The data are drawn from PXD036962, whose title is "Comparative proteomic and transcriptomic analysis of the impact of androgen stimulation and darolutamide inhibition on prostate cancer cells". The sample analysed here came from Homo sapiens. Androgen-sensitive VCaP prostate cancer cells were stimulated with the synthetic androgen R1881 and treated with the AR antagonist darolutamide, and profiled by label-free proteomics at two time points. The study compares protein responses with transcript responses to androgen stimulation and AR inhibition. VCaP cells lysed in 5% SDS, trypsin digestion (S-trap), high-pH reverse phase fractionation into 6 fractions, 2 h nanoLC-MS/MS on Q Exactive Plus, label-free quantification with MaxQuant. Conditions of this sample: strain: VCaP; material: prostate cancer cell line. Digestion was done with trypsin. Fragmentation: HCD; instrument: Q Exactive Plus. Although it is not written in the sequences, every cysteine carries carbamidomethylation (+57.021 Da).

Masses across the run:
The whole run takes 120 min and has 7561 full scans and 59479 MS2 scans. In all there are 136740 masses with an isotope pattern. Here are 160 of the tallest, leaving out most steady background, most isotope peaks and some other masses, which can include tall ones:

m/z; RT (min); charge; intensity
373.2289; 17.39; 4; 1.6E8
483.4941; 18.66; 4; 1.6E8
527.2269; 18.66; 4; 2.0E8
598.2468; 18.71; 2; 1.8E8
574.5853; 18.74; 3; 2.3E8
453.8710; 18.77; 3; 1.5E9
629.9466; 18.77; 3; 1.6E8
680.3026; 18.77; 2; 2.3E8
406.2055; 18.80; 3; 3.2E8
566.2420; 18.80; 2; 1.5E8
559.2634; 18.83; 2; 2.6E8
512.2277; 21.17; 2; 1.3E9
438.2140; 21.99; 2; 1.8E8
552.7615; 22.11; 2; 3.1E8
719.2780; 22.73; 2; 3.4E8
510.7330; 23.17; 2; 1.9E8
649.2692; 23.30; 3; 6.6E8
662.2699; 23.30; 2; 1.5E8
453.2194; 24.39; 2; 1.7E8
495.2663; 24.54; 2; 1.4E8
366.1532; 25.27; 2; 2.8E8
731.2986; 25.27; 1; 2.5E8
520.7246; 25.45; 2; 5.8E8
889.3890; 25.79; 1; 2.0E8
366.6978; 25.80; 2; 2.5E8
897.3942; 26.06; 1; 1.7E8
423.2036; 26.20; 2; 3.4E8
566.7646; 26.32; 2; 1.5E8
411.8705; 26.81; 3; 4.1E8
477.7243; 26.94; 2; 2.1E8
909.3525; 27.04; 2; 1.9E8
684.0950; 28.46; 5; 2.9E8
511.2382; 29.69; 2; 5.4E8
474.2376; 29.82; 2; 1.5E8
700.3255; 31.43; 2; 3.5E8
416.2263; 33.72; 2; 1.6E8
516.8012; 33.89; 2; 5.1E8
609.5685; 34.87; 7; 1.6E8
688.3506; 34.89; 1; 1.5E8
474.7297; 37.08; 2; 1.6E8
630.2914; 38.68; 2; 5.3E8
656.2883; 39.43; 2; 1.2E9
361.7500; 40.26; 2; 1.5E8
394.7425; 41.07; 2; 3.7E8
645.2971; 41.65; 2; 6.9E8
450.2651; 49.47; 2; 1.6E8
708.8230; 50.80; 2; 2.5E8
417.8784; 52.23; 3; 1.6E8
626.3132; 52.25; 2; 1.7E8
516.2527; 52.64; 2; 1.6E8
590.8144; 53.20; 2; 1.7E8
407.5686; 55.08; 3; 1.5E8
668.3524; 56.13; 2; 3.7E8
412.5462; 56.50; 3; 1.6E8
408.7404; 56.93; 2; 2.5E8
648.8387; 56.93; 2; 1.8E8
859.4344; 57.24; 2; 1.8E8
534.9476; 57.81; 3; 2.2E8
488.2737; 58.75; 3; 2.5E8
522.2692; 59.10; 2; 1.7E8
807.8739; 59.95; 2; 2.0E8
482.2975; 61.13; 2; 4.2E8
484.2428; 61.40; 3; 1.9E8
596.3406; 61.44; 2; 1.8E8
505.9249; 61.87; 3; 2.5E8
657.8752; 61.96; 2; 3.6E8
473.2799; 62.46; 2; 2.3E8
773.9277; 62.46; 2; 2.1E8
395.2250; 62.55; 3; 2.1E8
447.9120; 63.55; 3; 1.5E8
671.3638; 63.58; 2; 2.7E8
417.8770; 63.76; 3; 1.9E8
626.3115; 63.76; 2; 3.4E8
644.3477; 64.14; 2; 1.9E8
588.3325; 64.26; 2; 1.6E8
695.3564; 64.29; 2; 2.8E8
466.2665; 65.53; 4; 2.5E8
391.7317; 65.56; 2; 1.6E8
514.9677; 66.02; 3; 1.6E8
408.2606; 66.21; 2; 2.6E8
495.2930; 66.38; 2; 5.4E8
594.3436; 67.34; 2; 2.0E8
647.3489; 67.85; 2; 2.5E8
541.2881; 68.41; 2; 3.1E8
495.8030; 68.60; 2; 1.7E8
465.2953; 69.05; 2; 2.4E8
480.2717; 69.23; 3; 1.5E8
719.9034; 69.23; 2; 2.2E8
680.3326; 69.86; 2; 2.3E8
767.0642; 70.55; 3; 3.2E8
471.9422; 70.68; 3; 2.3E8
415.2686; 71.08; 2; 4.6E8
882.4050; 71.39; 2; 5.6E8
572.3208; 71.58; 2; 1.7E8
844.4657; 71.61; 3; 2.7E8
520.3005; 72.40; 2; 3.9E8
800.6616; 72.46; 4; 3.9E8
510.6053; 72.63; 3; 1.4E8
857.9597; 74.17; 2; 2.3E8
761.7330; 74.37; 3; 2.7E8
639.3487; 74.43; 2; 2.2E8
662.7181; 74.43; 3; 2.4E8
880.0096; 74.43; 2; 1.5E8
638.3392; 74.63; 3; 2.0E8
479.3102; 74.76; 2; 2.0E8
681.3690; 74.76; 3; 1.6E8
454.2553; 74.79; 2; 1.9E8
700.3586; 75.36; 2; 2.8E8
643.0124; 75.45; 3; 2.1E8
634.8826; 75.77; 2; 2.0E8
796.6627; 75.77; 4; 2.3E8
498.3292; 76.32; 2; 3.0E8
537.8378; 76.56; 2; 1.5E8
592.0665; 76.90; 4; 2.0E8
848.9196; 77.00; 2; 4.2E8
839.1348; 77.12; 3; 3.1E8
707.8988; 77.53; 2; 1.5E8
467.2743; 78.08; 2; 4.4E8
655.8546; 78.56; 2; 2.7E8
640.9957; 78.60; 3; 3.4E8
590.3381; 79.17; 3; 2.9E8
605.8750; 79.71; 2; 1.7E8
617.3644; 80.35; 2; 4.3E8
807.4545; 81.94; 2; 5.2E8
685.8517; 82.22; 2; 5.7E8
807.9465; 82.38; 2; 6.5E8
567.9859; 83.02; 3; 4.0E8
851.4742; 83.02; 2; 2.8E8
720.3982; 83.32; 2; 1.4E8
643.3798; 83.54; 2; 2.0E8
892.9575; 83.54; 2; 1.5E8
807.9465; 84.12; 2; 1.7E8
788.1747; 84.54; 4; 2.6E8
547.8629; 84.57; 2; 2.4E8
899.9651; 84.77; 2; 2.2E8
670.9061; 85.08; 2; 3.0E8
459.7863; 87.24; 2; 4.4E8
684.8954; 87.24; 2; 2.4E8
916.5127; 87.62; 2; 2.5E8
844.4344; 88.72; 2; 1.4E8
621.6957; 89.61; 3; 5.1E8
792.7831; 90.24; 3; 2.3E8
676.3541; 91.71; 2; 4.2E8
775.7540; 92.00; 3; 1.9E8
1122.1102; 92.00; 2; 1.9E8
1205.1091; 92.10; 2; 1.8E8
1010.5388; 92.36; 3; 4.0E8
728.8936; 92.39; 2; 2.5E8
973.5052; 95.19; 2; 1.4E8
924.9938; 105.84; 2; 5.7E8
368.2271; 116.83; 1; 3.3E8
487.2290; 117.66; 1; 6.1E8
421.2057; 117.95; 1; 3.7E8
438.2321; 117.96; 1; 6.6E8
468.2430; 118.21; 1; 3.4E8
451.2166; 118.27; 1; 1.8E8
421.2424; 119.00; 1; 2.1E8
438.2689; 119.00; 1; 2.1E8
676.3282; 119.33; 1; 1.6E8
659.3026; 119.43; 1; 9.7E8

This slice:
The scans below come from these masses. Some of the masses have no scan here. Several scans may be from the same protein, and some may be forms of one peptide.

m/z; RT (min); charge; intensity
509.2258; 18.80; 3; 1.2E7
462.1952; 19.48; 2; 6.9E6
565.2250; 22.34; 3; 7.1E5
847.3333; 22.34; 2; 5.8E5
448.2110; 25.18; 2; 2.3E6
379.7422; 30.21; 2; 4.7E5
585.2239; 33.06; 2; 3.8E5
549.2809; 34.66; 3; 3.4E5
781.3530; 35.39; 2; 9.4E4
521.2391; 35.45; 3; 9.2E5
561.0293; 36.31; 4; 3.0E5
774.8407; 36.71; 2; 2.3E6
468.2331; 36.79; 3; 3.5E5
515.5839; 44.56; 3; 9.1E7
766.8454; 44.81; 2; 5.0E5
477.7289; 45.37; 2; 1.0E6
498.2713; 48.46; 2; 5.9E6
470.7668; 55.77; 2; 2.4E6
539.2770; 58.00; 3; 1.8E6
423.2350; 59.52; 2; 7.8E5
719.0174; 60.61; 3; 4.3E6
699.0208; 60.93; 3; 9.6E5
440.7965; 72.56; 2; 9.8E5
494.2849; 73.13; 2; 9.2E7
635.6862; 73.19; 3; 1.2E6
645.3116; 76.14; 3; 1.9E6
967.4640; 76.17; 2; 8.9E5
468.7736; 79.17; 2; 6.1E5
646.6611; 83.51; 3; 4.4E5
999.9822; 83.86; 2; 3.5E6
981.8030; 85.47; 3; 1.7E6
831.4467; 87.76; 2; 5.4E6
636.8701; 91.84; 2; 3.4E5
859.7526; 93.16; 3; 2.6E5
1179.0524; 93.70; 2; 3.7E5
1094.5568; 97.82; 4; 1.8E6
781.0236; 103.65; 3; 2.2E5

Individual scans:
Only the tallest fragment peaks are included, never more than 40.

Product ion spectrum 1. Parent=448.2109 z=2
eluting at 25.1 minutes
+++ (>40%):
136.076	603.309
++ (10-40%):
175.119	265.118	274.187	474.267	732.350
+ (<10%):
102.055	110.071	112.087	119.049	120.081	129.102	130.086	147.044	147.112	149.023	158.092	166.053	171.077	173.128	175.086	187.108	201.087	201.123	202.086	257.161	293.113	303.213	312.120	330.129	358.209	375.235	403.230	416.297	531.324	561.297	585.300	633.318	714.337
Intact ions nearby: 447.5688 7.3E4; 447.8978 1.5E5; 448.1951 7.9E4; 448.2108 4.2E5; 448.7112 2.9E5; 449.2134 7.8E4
Likeliest peptide: YEEAEVR [very high]
From: Ubiquitin carboxyl-terminal hydrolase 8 (USP8, P40818)
Fragment ions: 175.119 (y1), 274.187 (y2), 403.230 (y3), 474.267 (y4), 603.309 (y5), 732.350 (y6), 293.113 (b2), 158.092 (y1-NH3), 257.161 (y2-NH3), 585.300 (y5-H2O), 714.337 (y6-H2O), 265.118 (a2), 201.087 (int(EA)), 312.120 (int(EEA-H2O)), 330.129 (int(EEA)), 102.055 (Imm-E), 112.087 (Imm-R-NH3), 136.076 (Imm-Y)

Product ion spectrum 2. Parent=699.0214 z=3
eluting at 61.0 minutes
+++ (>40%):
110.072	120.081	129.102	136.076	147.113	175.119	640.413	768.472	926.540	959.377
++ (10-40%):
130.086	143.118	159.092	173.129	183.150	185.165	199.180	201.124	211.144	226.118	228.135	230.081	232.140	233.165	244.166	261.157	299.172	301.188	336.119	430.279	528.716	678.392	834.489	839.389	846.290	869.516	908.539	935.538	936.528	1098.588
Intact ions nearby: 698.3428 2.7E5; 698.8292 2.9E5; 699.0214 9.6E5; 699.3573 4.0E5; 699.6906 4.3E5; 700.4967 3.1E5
Likeliest peptide: ISM(ox)SHEEEPLGTAGPLALAR [high]
From: Mannose-1-phosphate guanylyltransferase catalytic subunit beta (GMPPB, Q9Y5P6)
Fragment ions: 175.119 (y1), 430.279 (y4), 640.413 (y6), 768.472 (y8), 869.516 (y9), 926.540 (y10), 201.124 (b2), 959.377 (b8), 528.716 (b9 2+), 908.539 (y10-H2O), 173.129 (a2), 226.118 (int(AGP)), 110.072 (Imm-H)

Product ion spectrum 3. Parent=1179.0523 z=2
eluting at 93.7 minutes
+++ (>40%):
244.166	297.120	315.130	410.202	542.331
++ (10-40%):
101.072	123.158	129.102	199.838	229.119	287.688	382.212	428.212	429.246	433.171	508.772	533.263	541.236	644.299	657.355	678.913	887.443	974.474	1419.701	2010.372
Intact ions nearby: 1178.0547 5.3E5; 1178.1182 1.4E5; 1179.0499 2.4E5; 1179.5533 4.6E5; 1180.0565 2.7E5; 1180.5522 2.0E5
Likeliest peptide: EGQLYAM(ox)ELQGFWMDIGQPK [high]
From: Mannose-1-phosphate guanylyltransferase catalytic subunit beta (GMPPB, Q9Y5P6)
Fragment ions: 244.166 (y2), 429.246 (y4), 542.331 (y5), 657.355 (y6), 974.474 (y8), 1419.701 (y12), 315.130 (b3), 428.212 (b4), 129.102 (y1-H2O), 297.120 (b3-H2O), 410.202 (b4-H2O), 644.299 (b6-H2O), 229.119 (int(DI)), 101.072 (Imm-Q)

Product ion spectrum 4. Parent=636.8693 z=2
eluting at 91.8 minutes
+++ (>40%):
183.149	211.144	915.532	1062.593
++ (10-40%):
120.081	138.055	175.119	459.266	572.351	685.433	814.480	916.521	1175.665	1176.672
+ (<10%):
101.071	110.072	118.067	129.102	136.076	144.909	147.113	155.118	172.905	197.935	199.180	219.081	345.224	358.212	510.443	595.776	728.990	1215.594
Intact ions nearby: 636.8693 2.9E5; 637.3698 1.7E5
Likeliest peptide: PLFTELLNGIR [very high]
From: Stalled ribosome sensor GCN1 (GCN1, Q92616)
Fragment ions: 175.119 (y1), 345.224 (y3), 572.351 (y5), 685.433 (y6), 915.532 (y8), 1062.593 (y9), 211.144 (b2), 358.212 (b3), 183.149 (a2), 120.081 (Imm-F)

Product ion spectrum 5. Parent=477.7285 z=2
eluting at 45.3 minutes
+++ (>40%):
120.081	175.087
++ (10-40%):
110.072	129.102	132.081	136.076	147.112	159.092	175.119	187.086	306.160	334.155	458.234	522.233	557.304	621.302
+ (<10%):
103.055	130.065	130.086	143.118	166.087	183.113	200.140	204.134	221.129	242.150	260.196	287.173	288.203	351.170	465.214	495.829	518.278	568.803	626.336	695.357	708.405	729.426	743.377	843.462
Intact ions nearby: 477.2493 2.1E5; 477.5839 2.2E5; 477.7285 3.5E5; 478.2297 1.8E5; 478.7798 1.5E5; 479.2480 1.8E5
Likeliest peptide: FWVGNM(ox)GK [very high]
From: Peroxisomal acyl-coenzyme A oxidase 3 (ACOX3, O15254)
Fragment ions: 147.112 (y1), 204.134 (y2), 351.170 (y3), 465.214 (y4), 522.233 (y5), 621.302 (y6), 334.155 (b2), 129.102 (y1-H2O), 130.086 (y1-NH3), 287.173 (y3-CH4SO), 458.234 (y5-CH4SO), 557.304 (y6-CH4SO), 306.160 (a2), 120.081 (Imm-F), 159.092 (Imm-W)

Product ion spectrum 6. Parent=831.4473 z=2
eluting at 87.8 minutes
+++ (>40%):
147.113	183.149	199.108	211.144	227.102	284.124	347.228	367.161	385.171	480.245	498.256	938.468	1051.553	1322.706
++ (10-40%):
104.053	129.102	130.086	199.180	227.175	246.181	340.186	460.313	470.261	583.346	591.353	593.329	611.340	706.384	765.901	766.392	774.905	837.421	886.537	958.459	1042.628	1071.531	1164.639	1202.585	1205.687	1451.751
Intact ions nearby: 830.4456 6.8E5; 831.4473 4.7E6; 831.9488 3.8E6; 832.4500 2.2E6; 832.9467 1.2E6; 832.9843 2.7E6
Likeliest peptide: IPEGTILTMDMLTVK [very high]
From: N-acetylneuraminate-9-phosphate synthase (NANS, Q9NR45)
Fragment ions: 147.113 (y1), 246.181 (y2), 347.228 (y3), 460.313 (y4), 591.353 (y5), 706.384 (y6), 837.421 (y7), 938.468 (y8), 1051.553 (y9), 1164.639 (y10), 1322.706 (y12), 1451.751 (y13), 774.905 (y14 2+), 211.144 (b2), 340.186 (b3), 498.256 (b5), 611.340 (b6), 1071.531 (b10), 1202.585 (b11), 129.102 (y1-H2O), 130.086 (y1-NH3), 765.901 (y14-H2O 2+), 766.392 (y14-NH3 2+), 480.245 (b5-H2O), 593.329 (b6-H2O), 183.149 (a2), 470.261 (a5), 583.346 (a6), 199.108 (int(PE-CO)), 199.180 (int(IL-CO)), 227.102 (int(PE)), 227.175 (int(IL)), 284.124 (int(PEG)), 385.171 (int(PEGT)), 104.053 (Imm-M)

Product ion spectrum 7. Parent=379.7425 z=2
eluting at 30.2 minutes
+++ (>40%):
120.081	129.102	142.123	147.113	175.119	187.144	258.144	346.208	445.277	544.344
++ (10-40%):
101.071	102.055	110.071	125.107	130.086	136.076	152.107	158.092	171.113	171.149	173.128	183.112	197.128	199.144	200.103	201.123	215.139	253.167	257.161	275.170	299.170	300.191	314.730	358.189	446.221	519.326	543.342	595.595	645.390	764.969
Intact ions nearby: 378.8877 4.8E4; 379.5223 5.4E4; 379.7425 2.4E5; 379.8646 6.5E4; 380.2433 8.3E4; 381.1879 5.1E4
Likeliest peptide: LTVVAQK [very high]
From: Stalled ribosome sensor GCN1 (GCN1, Q92616)
Fragment ions: 147.113 (y1), 275.170 (y2), 346.208 (y3), 445.277 (y4), 544.344 (y5), 645.390 (y6), 215.139 (b2), 129.102 (y1-H2O), 130.086 (y1-NH3), 257.161 (y2-H2O), 258.144 (y2-NH3), 197.128 (b2-H2O), 187.144 (a2), 171.113 (int(VA)), 171.149 (int(VV-CO)), 173.128 (int(TV-CO)), 183.112 (int(TV-H2O)), 199.144 (int(VV)), 200.103 (int(AQ)), 201.123 (int(TV)), 299.170 (int(VAQ)), 300.191 (int(TVV)), 101.071 (Imm-Q)

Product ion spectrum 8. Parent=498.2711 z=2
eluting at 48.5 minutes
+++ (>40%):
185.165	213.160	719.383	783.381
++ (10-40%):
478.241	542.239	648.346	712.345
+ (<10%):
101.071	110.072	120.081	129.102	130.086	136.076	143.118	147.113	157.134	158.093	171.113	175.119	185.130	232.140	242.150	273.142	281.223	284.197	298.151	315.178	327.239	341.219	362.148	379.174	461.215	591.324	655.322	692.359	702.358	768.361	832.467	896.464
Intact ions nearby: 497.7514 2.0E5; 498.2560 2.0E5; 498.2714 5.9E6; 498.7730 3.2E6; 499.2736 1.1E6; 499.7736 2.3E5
Likeliest peptide: VLAGLYM(ox)GR [very high]
From: Stalled ribosome sensor GCN1 (GCN1, Q92616)
Fragment ions: 175.119 (y1), 232.140 (y2), 379.174 (y3), 542.239 (y4), 655.322 (y5), 712.345 (y6), 783.381 (y7), 896.464 (y8), 213.160 (b2), 284.197 (b3), 341.219 (b4), 158.093 (y1-NH3), 315.178 (y3-CH4SO), 362.148 (y3-NH3), 478.241 (y4-CH4SO), 591.324 (y5-CH4SO), 648.346 (y6-CH4SO), 719.383 (y7-CH4SO), 832.467 (y8-CH4SO), 185.165 (a2), 143.118 (int(GL-CO)), 157.134 (int(LA-CO)), 171.113 (int(GL)), 185.130 (int(LA)), 242.150 (int(LAG)), 136.076 (Imm-Y)

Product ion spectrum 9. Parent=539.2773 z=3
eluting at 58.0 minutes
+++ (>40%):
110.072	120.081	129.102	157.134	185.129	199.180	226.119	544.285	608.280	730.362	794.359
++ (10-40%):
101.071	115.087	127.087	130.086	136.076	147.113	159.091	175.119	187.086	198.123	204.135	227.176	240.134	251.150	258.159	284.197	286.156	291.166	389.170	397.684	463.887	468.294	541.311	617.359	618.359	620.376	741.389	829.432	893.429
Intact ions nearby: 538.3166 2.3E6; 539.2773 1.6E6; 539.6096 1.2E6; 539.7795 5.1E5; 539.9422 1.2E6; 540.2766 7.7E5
Likeliest peptide: LLPQAEM(ox)FEHLSGK [high]
From: Microtubule-actin cross-linking factor 1, isoforms 1/2/3/4/5 (MACF1, Q9UPN3)
Fragment ions: 147.113 (y1), 204.135 (y2), 291.166 (y3), 541.311 (y5), 463.887 (y12 3+), 227.176 (b2), 129.102 (y1-H2O), 130.086 (y1-NH3), 199.180 (a2), 101.071 (Imm-Q), 110.072 (Imm-H), 120.081 (Imm-F)

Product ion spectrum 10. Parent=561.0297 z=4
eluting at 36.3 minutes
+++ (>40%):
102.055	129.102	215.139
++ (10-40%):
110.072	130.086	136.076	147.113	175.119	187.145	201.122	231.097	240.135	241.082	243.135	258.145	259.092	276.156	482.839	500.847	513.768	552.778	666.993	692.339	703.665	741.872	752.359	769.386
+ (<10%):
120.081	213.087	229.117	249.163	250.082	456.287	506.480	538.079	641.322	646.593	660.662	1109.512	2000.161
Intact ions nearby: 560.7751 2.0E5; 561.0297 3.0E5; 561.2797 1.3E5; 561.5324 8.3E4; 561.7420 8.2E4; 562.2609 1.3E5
Likeliest peptide: LEEEEKVVEEEKQEHVEK at M+1 [high]
From: Microtubule-actin cross-linking factor 1, isoforms 1/2/3/4/5 (MACF1, Q9UPN3)
Fragment ions: 147.113 (y1), 276.156 (y2), 641.322 (y5), 769.386 (y6), 513.768 (y8 2+), 692.339 (y11 2+), 741.872 (y12 2+), 243.135 (b2), 129.102 (y1-H2O), 130.086 (y1-NH3), 258.145 (y2-H2O), 752.359 (y6-NH3), 215.139 (a2), 102.055 (Imm-E), 110.072 (Imm-H)

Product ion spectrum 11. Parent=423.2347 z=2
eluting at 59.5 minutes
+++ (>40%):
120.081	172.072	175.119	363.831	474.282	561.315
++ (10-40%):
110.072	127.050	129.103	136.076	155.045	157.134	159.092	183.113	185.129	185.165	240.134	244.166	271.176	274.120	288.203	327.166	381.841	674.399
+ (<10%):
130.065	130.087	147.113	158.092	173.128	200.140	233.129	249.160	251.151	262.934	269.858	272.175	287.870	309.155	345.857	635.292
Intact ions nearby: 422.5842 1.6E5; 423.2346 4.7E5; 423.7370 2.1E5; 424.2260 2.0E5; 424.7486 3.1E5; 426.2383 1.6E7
Likeliest peptide: GNLSWLR [very high]
From: Osteoclast-stimulating factor 1 (OSTF1, Q92882)
Fragment ions: 175.119 (y1), 288.203 (y2), 474.282 (y3), 561.315 (y4), 674.399 (y5), 172.072 (b2), 158.092 (y1-NH3), 271.176 (y2-NH3), 155.045 (b2-NH3), 274.120 (int(SW)), 159.092 (Imm-W)

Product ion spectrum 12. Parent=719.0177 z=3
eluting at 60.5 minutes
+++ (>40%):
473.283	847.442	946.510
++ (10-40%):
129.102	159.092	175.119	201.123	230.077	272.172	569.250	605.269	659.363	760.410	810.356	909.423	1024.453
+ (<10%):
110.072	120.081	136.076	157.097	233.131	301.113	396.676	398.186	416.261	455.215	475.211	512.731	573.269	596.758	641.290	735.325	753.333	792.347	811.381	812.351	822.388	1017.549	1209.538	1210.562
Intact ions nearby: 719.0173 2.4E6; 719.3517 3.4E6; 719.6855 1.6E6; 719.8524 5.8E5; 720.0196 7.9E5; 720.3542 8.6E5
Likeliest peptide: M(ox)IHGNPSGVDNAVSTWGGALR [very high]
From: Mevalonate kinase (MVK, Q03426)
Fragment ions: 175.119 (y1), 416.261 (y4), 473.283 (y5), 659.363 (y6), 760.410 (y7), 847.442 (y8), 946.510 (y9), 1017.549 (y10), 398.186 (b3), 569.250 (b5), 753.333 (b7), 810.356 (b8), 909.423 (b9), 1024.453 (b10), 512.731 (b10 2+), 1209.538 (b12), 605.269 (b12 2+), 735.325 (b7-H2O), 792.347 (b8-H2O), 396.676 (b8-H2O 2+), 596.758 (b12-NH3 2+), 233.131 (a2), 129.102 (int(GV-CO)), 157.097 (int(GV)), 230.077 (int(DN)), 301.113 (int(DNA)), 110.072 (Imm-H), 159.092 (Imm-W)

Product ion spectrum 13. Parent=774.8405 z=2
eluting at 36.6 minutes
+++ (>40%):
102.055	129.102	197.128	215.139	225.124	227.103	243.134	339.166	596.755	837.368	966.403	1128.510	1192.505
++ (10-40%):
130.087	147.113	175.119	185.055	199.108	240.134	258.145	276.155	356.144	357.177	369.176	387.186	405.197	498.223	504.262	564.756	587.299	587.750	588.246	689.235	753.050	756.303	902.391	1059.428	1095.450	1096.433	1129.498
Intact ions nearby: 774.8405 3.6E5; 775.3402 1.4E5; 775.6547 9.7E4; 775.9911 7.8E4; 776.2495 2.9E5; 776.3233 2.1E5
Likeliest peptide: ELNPEEGEM(ox)VEEK [very high]
From: Microtubule-actin cross-linking factor 1, isoforms 1/2/3/4/5 (MACF1, Q9UPN3)
Fragment ions: 147.113 (y1), 276.155 (y2), 405.197 (y3), 504.262 (y4), 837.368 (y7), 966.403 (y8), 1095.450 (y9), 1192.505 (y10), 596.755 (y10 2+), 243.134 (b2), 357.177 (b3), 129.102 (y1-H2O), 130.087 (y1-NH3), 258.145 (y2-H2O), 387.186 (y3-H2O), 587.299 (y5-CH4SO), 1128.510 (y10-CH4SO), 564.756 (y10-CH4SO 2+), 587.750 (y10-H2O 2+), 588.246 (y10-NH3 2+), 225.124 (b2-H2O), 339.166 (b3-H2O), 102.055 (a1), 215.139 (a2), 199.108 (int(PE-CO)), 227.103 (int(PE)), 356.144 (int(PEE))

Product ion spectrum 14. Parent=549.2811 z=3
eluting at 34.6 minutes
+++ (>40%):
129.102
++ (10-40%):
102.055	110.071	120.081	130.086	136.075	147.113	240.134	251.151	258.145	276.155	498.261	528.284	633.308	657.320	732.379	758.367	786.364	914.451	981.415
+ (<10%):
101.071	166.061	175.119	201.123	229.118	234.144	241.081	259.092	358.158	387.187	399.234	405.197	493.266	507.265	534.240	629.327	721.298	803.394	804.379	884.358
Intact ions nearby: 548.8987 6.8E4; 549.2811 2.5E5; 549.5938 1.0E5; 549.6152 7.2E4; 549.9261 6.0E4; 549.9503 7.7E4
Likeliest peptide: RLEEEEKVVEEEK [very high]
From: Microtubule-actin cross-linking factor 1, isoforms 1/2/3/4/5 (MACF1, Q9UPN3)
Fragment ions: 147.113 (y1), 276.155 (y2), 405.197 (y3), 534.240 (y4), 633.308 (y5), 732.379 (y6), 399.234 (b3), 657.320 (b5), 786.364 (b6), 914.451 (b7), 507.265 (b8 2+), 129.102 (y1-H2O), 130.086 (y1-NH3), 258.145 (y2-H2O), 387.187 (y3-H2O), 498.261 (b8-H2O 2+), 629.327 (a5), 758.367 (a6), 201.123 (int(VE-CO)), 229.118 (int(VE)), 241.081 (int(EE-H2O)), 259.092 (int(EE)), 358.158 (int(VEE)), 102.055 (Imm-E)

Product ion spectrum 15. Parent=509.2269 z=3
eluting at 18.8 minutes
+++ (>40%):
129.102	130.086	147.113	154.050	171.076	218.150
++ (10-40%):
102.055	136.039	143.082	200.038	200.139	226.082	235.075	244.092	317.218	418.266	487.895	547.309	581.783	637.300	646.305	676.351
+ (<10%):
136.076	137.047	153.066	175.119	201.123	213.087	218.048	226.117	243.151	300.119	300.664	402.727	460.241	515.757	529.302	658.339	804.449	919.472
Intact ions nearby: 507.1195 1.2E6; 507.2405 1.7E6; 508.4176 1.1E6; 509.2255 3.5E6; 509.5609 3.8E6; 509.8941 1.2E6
Likeliest peptide: SM(ox)ENEDKEETVAK [very high]
From: Microtubule-actin cross-linking factor 1, isoforms 1/2/3/4/5 (MACF1, Q9UPN3)
Fragment ions: 147.113 (y1), 218.150 (y2), 317.218 (y3), 418.266 (y4), 547.309 (y5), 676.351 (y6), 804.449 (y7), 402.727 (y7 2+), 919.472 (y8), 460.241 (y8 2+), 581.783 (y10 2+), 646.305 (y11 2+), 235.075 (b2), 129.102 (y1-H2O), 130.086 (y1-NH3), 200.139 (y2-H2O), 201.123 (y2-NH3), 529.302 (y5-H2O), 658.339 (y6-H2O), 515.757 (y9-H2O 2+), 637.300 (y11-H2O 2+), 171.076 (b2-CH4SO), 300.119 (b3-CH4SO), 487.895 (precursor-CH4SO 3+), 226.082 (int(EN-H2O)), 244.092 (int(EN)), 102.055 (Imm-E)

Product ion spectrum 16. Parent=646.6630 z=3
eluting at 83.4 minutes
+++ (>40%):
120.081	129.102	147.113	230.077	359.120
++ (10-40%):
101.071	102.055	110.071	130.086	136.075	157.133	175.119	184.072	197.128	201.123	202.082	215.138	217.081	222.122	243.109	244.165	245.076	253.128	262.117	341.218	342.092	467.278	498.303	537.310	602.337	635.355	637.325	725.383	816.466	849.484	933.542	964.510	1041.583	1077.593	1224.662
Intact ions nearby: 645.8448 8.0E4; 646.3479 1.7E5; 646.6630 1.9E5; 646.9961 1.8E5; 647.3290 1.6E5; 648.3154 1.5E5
Likeliest peptide: NDEIQNFIDTLHHTLK [very high]
From: FSD1-like protein (FSD1L, Q9BXM9)
Fragment ions: 147.113 (y1), 498.303 (y4), 635.355 (y5), 849.484 (y7), 964.510 (y8), 1077.593 (y9), 1224.662 (y10), 230.077 (b2), 359.120 (b3), 129.102 (y1-H2O), 130.086 (y1-NH3), 342.092 (b3-NH3), 202.082 (a2), 197.128 (int(TL-H2O)), 215.138 (int(TL)), 217.081 (int(DT)), 243.109 (int(QN)), 245.076 (int(DE)), 262.117 (int(NF)), 101.071 (Imm-Q), 102.055 (Imm-E), 110.071 (Imm-H), 120.081 (Imm-F)

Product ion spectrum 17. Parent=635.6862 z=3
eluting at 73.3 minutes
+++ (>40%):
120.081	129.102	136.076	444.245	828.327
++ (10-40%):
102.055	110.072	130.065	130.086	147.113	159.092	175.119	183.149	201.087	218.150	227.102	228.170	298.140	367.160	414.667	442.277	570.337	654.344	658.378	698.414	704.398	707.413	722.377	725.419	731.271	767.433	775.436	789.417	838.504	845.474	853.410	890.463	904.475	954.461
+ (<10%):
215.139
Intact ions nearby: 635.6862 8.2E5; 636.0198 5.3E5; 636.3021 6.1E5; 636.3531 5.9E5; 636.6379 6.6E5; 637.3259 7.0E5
Likeliest peptide: VKIPEGTILTMDM(ox)LTVK [high]
From: N-acetylneuraminate-9-phosphate synthase (NANS, Q9NR45)
Fragment ions: 147.113 (y1), 722.377 (y6), 853.410 (y7), 954.461 (y8), 228.170 (b2), 725.419 (b7), 838.504 (b8), 129.102 (y1-H2O), 130.086 (y1-NH3), 658.378 (y6-CH4SO), 789.417 (y7-CH4SO), 890.463 (y8-CH4SO), 707.413 (b7-H2O), 102.055 (Imm-E)

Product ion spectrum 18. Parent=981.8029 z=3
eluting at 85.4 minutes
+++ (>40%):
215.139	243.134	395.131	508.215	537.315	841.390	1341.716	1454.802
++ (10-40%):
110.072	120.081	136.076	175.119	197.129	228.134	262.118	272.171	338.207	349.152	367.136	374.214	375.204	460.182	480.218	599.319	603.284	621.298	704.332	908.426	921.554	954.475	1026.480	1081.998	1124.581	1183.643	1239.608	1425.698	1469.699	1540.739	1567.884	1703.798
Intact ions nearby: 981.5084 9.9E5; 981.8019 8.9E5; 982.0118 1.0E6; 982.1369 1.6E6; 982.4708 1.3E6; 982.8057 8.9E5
Likeliest peptide: EILNFFQGYQYATEDGLIHTNDQAR [very high]
From: Epithelial splicing regulatory protein 1 (ESRP1, Q6NXG1)
Fragment ions: 175.119 (y1), 374.214 (y3), 603.284 (y5), 704.332 (y6), 841.390 (y7), 954.475 (y8), 1124.581 (y10), 1239.608 (y11), 1469.699 (y13), 1540.739 (y14), 1703.798 (y15), 1026.480 (y18 2+), 243.134 (b2), 1081.998 (y19-NH3 2+), 338.207 (b3-H2O), 599.319 (b5-H2O), 215.139 (a2), 228.134 (int(LN)), 262.118 (int(NF)), 349.152 (int(QGY)), 375.204 (int(LNF)), 110.072 (Imm-H), 120.081 (Imm-F), 136.076 (Imm-Y)

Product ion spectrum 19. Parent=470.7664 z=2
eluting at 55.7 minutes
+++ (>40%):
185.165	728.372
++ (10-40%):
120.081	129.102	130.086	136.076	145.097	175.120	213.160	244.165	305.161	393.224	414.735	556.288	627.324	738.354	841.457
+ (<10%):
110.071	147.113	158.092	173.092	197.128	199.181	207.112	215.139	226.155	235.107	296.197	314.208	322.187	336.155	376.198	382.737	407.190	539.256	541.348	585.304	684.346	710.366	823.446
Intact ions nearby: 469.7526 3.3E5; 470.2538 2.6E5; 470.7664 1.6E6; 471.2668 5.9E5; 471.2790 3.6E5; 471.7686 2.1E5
Likeliest peptide: VLTAYAFR [very high]
From: TBC1 domain family member 9B (TBC1D9B, Q66K14) (or a close relative)
Fragment ions: 175.120 (y1), 322.187 (y2), 393.224 (y3), 556.288 (y4), 627.324 (y5), 728.372 (y6), 841.457 (y7), 213.160 (b2), 314.208 (b3), 158.092 (y1-NH3), 305.161 (y2-NH3), 376.198 (y3-NH3), 539.256 (y4-NH3), 710.366 (y6-H2O), 823.446 (y7-H2O), 296.197 (b3-H2O), 185.165 (a2), 145.097 (int(TA-CO)), 173.092 (int(TA)), 197.128 (int(LT-H2O)), 207.112 (int(AY-CO)), 215.139 (int(LT)), 235.107 (int(AY)), 336.155 (int(TAY)), 407.190 (int(TAYA)), 120.081 (Imm-F), 136.076 (Imm-Y)

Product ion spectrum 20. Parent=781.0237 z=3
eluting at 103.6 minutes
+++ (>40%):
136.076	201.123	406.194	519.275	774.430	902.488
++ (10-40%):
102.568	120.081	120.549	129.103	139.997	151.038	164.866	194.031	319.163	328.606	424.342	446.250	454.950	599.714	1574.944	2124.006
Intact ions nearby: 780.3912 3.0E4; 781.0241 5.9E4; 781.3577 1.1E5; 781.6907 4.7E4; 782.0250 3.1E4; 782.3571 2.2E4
Likeliest peptide: VTAGYTGIKCTNFSSCWSDGK at M+2 [low]
From: Microtubule-actin cross-linking factor 1, isoforms 1/2/3/4/5 (MACF1, Q9UPN3), if the peptide is right
Fragment ions: 319.163 (y3), 406.194 (y4), 201.123 (b2), 446.250 (b9 2+), 129.103 (y1-H2O), 120.081 (Imm-F), 136.076 (Imm-Y)

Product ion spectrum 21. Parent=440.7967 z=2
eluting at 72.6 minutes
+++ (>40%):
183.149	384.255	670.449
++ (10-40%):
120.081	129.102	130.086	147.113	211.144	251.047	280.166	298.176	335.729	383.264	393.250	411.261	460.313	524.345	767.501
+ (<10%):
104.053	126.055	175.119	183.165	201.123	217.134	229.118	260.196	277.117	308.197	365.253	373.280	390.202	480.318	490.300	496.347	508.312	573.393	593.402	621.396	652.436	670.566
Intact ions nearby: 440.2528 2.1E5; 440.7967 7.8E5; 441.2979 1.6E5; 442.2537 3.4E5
Likeliest peptide: LPPSILLK [very high]
From: F-box/LRR-repeat protein 17 (FBXL17, Q9UF56)
Fragment ions: 147.113 (y1), 260.196 (y2), 373.280 (y3), 573.393 (y5), 670.449 (y6), 335.729 (y6 2+), 767.501 (y7), 384.255 (y7 2+), 211.144 (b2), 308.197 (b3), 508.312 (b5), 621.396 (b6), 129.102 (y1-H2O), 130.086 (y1-NH3), 652.436 (y6-H2O), 490.300 (b5-H2O), 183.149 (a2), 480.318 (a5), 593.402 (a6), 201.123 (int(SI)), 280.166 (int(PSI-H2O)), 298.176 (int(PSI)), 411.261 (int(PSIL)), 524.345 (int(PSILL))

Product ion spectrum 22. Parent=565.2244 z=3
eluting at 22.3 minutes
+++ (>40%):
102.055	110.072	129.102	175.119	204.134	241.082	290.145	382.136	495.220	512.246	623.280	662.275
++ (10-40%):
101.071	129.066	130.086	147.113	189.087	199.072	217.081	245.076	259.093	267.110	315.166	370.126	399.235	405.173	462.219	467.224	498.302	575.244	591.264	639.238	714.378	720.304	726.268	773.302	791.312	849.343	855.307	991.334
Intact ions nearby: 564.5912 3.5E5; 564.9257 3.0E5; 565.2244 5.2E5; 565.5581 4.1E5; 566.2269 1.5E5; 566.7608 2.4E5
Likeliest peptide: HEDLQTDESSM(ox)DDR [very high]
From: Ran-binding protein 10 (RANBP10, Q6VN20)
Fragment ions: 175.119 (y1), 290.145 (y2), 405.173 (y3), 639.238 (y5), 726.268 (y6), 855.307 (y7), 267.110 (b2), 382.136 (b3), 495.220 (b4), 623.280 (b5), 575.244 (y5-CH4SO), 662.275 (y6-CH4SO), 791.312 (y7-CH4SO), 467.224 (a4), 101.071 (Imm-Q), 102.055 (Imm-E), 110.072 (Imm-H)

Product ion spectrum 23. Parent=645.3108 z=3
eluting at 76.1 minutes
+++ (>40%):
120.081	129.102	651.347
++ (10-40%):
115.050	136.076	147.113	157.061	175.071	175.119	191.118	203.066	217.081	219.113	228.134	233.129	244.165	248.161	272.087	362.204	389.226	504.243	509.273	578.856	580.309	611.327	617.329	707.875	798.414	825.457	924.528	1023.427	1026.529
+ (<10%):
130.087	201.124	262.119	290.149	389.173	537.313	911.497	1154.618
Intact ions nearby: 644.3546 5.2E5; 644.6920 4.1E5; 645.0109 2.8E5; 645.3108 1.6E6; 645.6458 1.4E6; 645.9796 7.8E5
Likeliest peptide: SDSETPYKDIFAAFNTK [very high]
From: Cytochrome c oxidase assembly protein COX18, mitochondrial (COX18, Q8N8Q8)
Fragment ions: 147.113 (y1), 248.161 (y2), 362.204 (y3), 509.273 (y4), 580.309 (y5), 651.347 (y6), 798.414 (y7), 911.497 (y8), 1026.529 (y9), 1154.618 (y10), 707.875 (y12 2+), 203.066 (b2), 1023.427 (b9), 129.102 (y1-H2O), 130.087 (y1-NH3), 272.087 (b3-H2O), 175.071 (a2), 191.118 (int(FA-CO)), 217.081 (int(SE)), 219.113 (int(FA)), 262.119 (int(FN)), 290.149 (int(FAA)), 504.243 (int(PYKD)), 617.329 (int(PYKDI)), 120.081 (Imm-F), 136.076 (Imm-Y)

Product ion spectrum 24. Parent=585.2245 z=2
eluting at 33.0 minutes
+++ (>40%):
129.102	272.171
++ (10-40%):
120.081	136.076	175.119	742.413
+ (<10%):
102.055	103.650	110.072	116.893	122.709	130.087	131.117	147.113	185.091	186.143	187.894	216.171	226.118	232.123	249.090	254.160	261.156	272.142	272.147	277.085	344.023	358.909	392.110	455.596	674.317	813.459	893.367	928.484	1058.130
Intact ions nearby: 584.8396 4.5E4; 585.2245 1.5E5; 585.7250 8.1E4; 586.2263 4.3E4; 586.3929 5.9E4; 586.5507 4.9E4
Likeliest peptide: M(ox)EDFEDDPR [very high]
From: WD repeat-containing protein 13 (WDR13, Q9H1Z4)
Fragment ions: 175.119 (y1), 272.171 (y2), 893.367 (y7), 277.085 (b2), 392.110 (b3), 254.160 (y2-H2O), 249.090 (a2), 102.055 (Imm-E), 120.081 (Imm-F)

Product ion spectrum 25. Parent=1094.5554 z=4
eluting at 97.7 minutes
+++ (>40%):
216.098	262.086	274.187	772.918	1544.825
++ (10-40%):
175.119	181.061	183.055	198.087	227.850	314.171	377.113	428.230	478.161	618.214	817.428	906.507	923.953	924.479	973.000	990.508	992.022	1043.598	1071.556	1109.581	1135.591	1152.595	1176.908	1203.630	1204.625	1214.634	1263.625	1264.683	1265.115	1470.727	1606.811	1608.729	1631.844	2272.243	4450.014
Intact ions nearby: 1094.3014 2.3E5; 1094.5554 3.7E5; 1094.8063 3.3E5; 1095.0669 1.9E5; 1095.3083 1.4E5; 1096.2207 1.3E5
Likeliest peptide: NM(ox)DTSAVLAEIPAGPGREPVQTLYSQSPALELDKFLEDVR at M+2 [low]
From: Nuclear receptor-binding protein (NRBP1, Q9UHY1), if the peptide is right
Fragment ions: 175.119 (y1), 274.187 (y2), 906.507 (y7), 1544.825 (y13), 772.918 (y13 2+), 1631.844 (y14), 1606.811 (y29 2+), 1071.556 (y29 3+), 262.086 (b2), 377.113 (b3), 478.161 (b4), 198.087 (b2-CH4SO), 618.214 (b6-H2O), 216.098 (int(SQ)), 314.171 (int(LAE))

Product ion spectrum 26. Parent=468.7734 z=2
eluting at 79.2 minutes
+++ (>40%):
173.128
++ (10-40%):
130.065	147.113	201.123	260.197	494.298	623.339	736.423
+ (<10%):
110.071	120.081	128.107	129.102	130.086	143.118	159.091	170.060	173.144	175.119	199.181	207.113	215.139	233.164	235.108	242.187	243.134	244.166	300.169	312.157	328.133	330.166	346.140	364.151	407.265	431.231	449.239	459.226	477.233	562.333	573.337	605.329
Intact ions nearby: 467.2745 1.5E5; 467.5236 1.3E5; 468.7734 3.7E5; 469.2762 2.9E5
Likeliest peptide: SLLESFLK [very high]
From: Sorting nexin-19 (SNX19, Q92543)
Fragment ions: 147.113 (y1), 260.197 (y2), 407.265 (y3), 494.298 (y4), 623.339 (y5), 736.423 (y6), 201.123 (b2), 129.102 (y1-H2O), 130.086 (y1-NH3), 242.187 (y2-H2O), 605.329 (y5-H2O), 173.128 (a2), 207.113 (int(SF-CO)), 215.139 (int(LE-CO)), 235.108 (int(SF)), 243.134 (int(LE)), 312.157 (int(LES-H2O)), 330.166 (int(LES)), 346.140 (int(ESF-H2O)), 364.151 (int(ESF)), 477.233 (int(LESF)), 120.081 (Imm-F)

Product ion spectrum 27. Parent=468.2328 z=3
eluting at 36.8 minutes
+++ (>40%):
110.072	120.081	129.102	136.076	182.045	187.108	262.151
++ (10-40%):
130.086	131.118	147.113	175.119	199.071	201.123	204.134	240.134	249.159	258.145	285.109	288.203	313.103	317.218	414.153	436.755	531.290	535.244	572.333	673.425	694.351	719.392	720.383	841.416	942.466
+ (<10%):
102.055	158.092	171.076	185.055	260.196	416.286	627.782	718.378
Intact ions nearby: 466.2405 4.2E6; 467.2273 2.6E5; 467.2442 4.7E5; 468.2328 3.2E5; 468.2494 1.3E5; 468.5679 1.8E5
Likeliest peptide: no peptide assigned

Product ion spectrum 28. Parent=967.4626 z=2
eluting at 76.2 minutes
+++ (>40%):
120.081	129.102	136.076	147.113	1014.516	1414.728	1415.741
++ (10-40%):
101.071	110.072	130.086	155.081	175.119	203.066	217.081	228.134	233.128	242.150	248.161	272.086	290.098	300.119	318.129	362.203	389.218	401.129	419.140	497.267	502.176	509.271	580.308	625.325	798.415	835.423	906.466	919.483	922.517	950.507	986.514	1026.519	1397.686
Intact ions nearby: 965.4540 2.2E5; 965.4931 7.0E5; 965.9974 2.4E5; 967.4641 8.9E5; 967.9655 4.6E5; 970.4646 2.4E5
Same neutral mass as scan 23, in a different charge state and at about the same time. The peaks in common include that scan's b2, y1, y2, y3, y4, y5, y7 and y9.
Likeliest peptide: SDSETPYKDIFAAFNTK [very high]
From: Cytochrome c oxidase assembly protein COX18, mitochondrial (COX18, Q8N8Q8)
Fragment ions: 147.113 (y1), 248.161 (y2), 362.203 (y3), 509.271 (y4), 580.308 (y5), 798.415 (y7), 1026.519 (y9), 1414.728 (y12), 203.066 (b2), 290.098 (b3), 419.140 (b4), 129.102 (y1-H2O), 130.086 (y1-NH3), 272.086 (b3-H2O), 401.129 (b4-H2O), 502.176 (b5-H2O), 217.081 (int(SE)), 300.119 (int(SET-H2O)), 318.129 (int(SET)), 389.218 (int(PYK)), 120.081 (Imm-F), 136.076 (Imm-Y), 1415.741 (y12 iso1)

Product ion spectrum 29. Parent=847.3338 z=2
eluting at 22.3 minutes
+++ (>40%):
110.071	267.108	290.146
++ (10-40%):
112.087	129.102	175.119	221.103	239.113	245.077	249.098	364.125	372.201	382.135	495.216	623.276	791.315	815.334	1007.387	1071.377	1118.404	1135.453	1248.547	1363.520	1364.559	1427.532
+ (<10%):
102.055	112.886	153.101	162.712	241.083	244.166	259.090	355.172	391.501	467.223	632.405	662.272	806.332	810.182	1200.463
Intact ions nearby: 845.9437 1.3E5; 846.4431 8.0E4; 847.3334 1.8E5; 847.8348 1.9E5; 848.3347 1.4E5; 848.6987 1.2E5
Same neutral mass as scan 22, in a different charge state and at about the same time. Shared peaks include scan 22's b2, b3, b4, b5, y1 and y2.
Likeliest peptide: HEDLQTDESSM(ox)DDR [high]
From: Ran-binding protein 10 (RANBP10, Q6VN20)
Fragment ions: 175.119 (y1), 290.146 (y2), 1071.377 (y9), 1427.532 (y12), 267.108 (b2), 382.135 (b3), 495.216 (b4), 623.276 (b5), 662.272 (y6-CH4SO), 791.315 (y7-CH4SO), 1007.387 (y9-CH4SO), 1135.453 (y10-CH4SO), 249.098 (b2-H2O), 364.125 (b3-H2O), 239.113 (a2), 467.223 (a4), 815.334 (precursor-CH4SO 2+), 245.077 (int(ED)), 102.055 (Imm-E), 110.071 (Imm-H), 112.087 (Imm-R-NH3)

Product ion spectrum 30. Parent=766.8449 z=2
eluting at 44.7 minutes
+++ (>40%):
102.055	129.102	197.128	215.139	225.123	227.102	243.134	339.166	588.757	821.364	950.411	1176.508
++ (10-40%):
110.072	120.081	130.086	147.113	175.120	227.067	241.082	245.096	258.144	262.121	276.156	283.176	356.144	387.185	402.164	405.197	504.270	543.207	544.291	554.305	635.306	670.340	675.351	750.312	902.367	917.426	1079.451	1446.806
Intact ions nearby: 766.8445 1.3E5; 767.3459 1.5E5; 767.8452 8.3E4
Against scan 13, the neutral mass is about 15.99 Da lighter. Recurring here: that scan's b2, y1, y2, y3 and y4. Moved by the same mass, divided by the ion's charge: scan 13's y7 to 821.364, y8 to 950.411, y9 to 1079.451, y10 to 1176.508, y10 2+ to 588.757.
Likeliest peptide: ELNPEEGEMVEEK [very high]
From: Microtubule-actin cross-linking factor 1, isoforms 1/2/3/4/5 (MACF1, Q9UPN3)
Fragment ions: 147.113 (y1), 276.156 (y2), 405.197 (y3), 504.270 (y4), 635.306 (y5), 821.364 (y7), 950.411 (y8), 1079.451 (y9), 1176.508 (y10), 588.757 (y10 2+), 243.134 (b2), 129.102 (y1-H2O), 130.086 (y1-NH3), 258.144 (y2-H2O), 387.185 (y3-H2O), 225.123 (b2-H2O), 339.166 (b3-H2O), 102.055 (a1), 215.139 (a2), 227.102 (int(PE)), 356.144 (int(PEE))

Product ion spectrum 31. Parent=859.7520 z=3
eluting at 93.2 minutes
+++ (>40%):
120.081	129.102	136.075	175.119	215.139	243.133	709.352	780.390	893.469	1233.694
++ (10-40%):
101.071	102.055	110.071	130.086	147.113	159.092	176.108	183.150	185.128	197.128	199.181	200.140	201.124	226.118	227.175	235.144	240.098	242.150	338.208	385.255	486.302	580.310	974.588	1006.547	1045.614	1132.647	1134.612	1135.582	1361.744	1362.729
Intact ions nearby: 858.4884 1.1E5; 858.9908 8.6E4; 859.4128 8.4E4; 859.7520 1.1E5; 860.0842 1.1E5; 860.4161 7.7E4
Likeliest peptide: KVGSEWM(ox)YSSAAEQLLAEYLER at M+1 [high]
From: 5'-3' exoribonuclease 1 (XRN1, Q8IZH2)
Fragment ions: 175.119 (y1), 580.310 (y4), 709.352 (y5), 780.390 (y6), 893.469 (y7), 1006.547 (y8), 1134.612 (y9), 101.071 (Imm-Q), 102.055 (Imm-E), 136.075 (Imm-Y), 159.092 (Imm-W)

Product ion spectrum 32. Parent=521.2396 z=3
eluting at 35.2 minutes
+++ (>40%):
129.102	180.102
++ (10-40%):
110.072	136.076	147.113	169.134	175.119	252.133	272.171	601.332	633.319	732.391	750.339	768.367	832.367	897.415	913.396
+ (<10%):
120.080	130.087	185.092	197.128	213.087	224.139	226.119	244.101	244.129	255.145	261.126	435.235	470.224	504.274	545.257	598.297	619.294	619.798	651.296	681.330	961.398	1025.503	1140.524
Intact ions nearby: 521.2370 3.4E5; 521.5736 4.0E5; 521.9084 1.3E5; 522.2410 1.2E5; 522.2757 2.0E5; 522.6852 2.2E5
Likeliest peptide: LM(ox)PDKESM(ox)YYPR [very high]
From: Ganglioside-induced differentiation-associated protein 1 (GDAP1, Q8TB36)
Fragment ions: 175.119 (y1), 272.171 (y2), 435.235 (y3), 598.297 (y4), 832.367 (y6), 961.398 (y7), 545.257 (y8 2+), 651.296 (y10 2+), 261.126 (b2), 255.145 (y2-NH3), 768.367 (y6-CH4SO), 897.415 (y7-CH4SO), 1025.503 (y8-CH4SO), 619.294 (y10-CH4SO 2+), 197.128 (b2-CH4SO), 470.224 (int(PDKE)), 136.076 (Imm-Y), 619.798 (y10-CH4SO 2+ iso1)

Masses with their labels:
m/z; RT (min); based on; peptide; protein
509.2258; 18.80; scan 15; SM(ox)ENEDKEETVAK; MACF1
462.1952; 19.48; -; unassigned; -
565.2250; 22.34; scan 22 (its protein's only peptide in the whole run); HEDLQTDESSM(ox)DDR; RANBP10 (rests on one peptide)
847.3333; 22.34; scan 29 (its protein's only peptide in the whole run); HEDLQTDESSM(ox)DDR; RANBP10 (rests on one peptide)
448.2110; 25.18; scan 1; YEEAEVR; USP8
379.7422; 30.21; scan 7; LTVVAQK; GCN1
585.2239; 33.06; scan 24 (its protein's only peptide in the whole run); M(ox)EDFEDDPR; WDR13 (rests on one peptide)
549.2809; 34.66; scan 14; RLEEEEKVVEEEK; MACF1
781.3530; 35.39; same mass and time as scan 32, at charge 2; LM(ox)PDKESM(ox)YYPR; GDAP1
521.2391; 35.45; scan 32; LM(ox)PDKESM(ox)YYPR; GDAP1
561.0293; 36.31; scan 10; LEEEEKVVEEEKQEHVEK at M+1; MACF1
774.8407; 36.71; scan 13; ELNPEEGEM(ox)VEEK; MACF1
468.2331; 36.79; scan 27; unassigned; -
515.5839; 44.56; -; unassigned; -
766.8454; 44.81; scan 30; ELNPEEGEMVEEK; MACF1
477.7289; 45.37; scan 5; FWVGNM(ox)GK; ACOX3
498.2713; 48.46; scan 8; VLAGLYM(ox)GR; GCN1
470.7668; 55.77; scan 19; VLTAYAFR; TBC1D9B (or a close relative)
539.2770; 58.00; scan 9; LLPQAEM(ox)FEHLSGK; MACF1
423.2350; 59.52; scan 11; GNLSWLR; OSTF1
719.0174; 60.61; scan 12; M(ox)IHGNPSGVDNAVSTWGGALR; MVK
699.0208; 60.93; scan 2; ISM(ox)SHEEEPLGTAGPLALAR; GMPPB
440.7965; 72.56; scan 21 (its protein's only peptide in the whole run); LPPSILLK; FBXL17 (rests on one peptide)
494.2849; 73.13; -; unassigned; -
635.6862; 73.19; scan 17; VKIPEGTILTMDM(ox)LTVK; NANS
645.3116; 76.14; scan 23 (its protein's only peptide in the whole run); SDSETPYKDIFAAFNTK; COX18 (rests on one peptide)
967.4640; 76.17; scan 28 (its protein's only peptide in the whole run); SDSETPYKDIFAAFNTK; COX18 (rests on one peptide)
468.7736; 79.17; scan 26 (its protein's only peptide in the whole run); SLLESFLK; SNX19 (rests on one peptide)
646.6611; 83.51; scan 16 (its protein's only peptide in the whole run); NDEIQNFIDTLHHTLK; FSD1L (rests on one peptide)
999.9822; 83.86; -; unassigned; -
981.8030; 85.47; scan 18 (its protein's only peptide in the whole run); EILNFFQGYQYATEDGLIHTNDQAR; ESRP1 (rests on one peptide)
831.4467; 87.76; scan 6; IPEGTILTMDMLTVK; NANS
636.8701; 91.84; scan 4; PLFTELLNGIR; GCN1
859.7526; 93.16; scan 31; KVGSEWM(ox)YSSAAEQLLAEYLER at M+1; XRN1
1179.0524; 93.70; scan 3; EGQLYAM(ox)ELQGFWMDIGQPK; GMPPB
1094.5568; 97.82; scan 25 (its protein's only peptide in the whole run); NM(ox)DTSAVLAEIPAGPGREPVQTLYSQSPALELDKFLEDVR at M+2 (uncertain); NRBP1, if the peptide is right (rests on one peptide)
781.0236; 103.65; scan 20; VTAGYTGIKCTNFSSCWSDGK at M+2 (uncertain); MACF1, if the peptide is right

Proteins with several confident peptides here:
- Scans 2 and 3: 2 peptides of Mannose-1-phosphate guanylyltransferase catalytic subunit beta (GMPPB, Q9Y5P6). These scans cover residues 75-94 and 204-223 of its 360 residues.
- Scans 4, 7 and 8: 3 peptides of Stalled ribosome sensor GCN1 (GCN1, Q92616). These scans cover residues 353-359, 1885-1893 and 2383-2393 of its 2671 residues.
- Scans 6 and 17: 2 peptides of N-acetylneuraminate-9-phosphate synthase (NANS, Q9NR45). These scans cover residues 299-315 of its 359 residues.
- Scans 9, 10, 13, 14, 15 and 30: 5 peptides of Microtubule-actin cross-linking factor 1, isoforms 1/2/3/4/5 (MACF1, Q9UPN3). These scans cover residues 1035-1047, 1412-1430, 4219-4232 and 5849-5861 of its 7388 residues. Scan 20 may belong here too.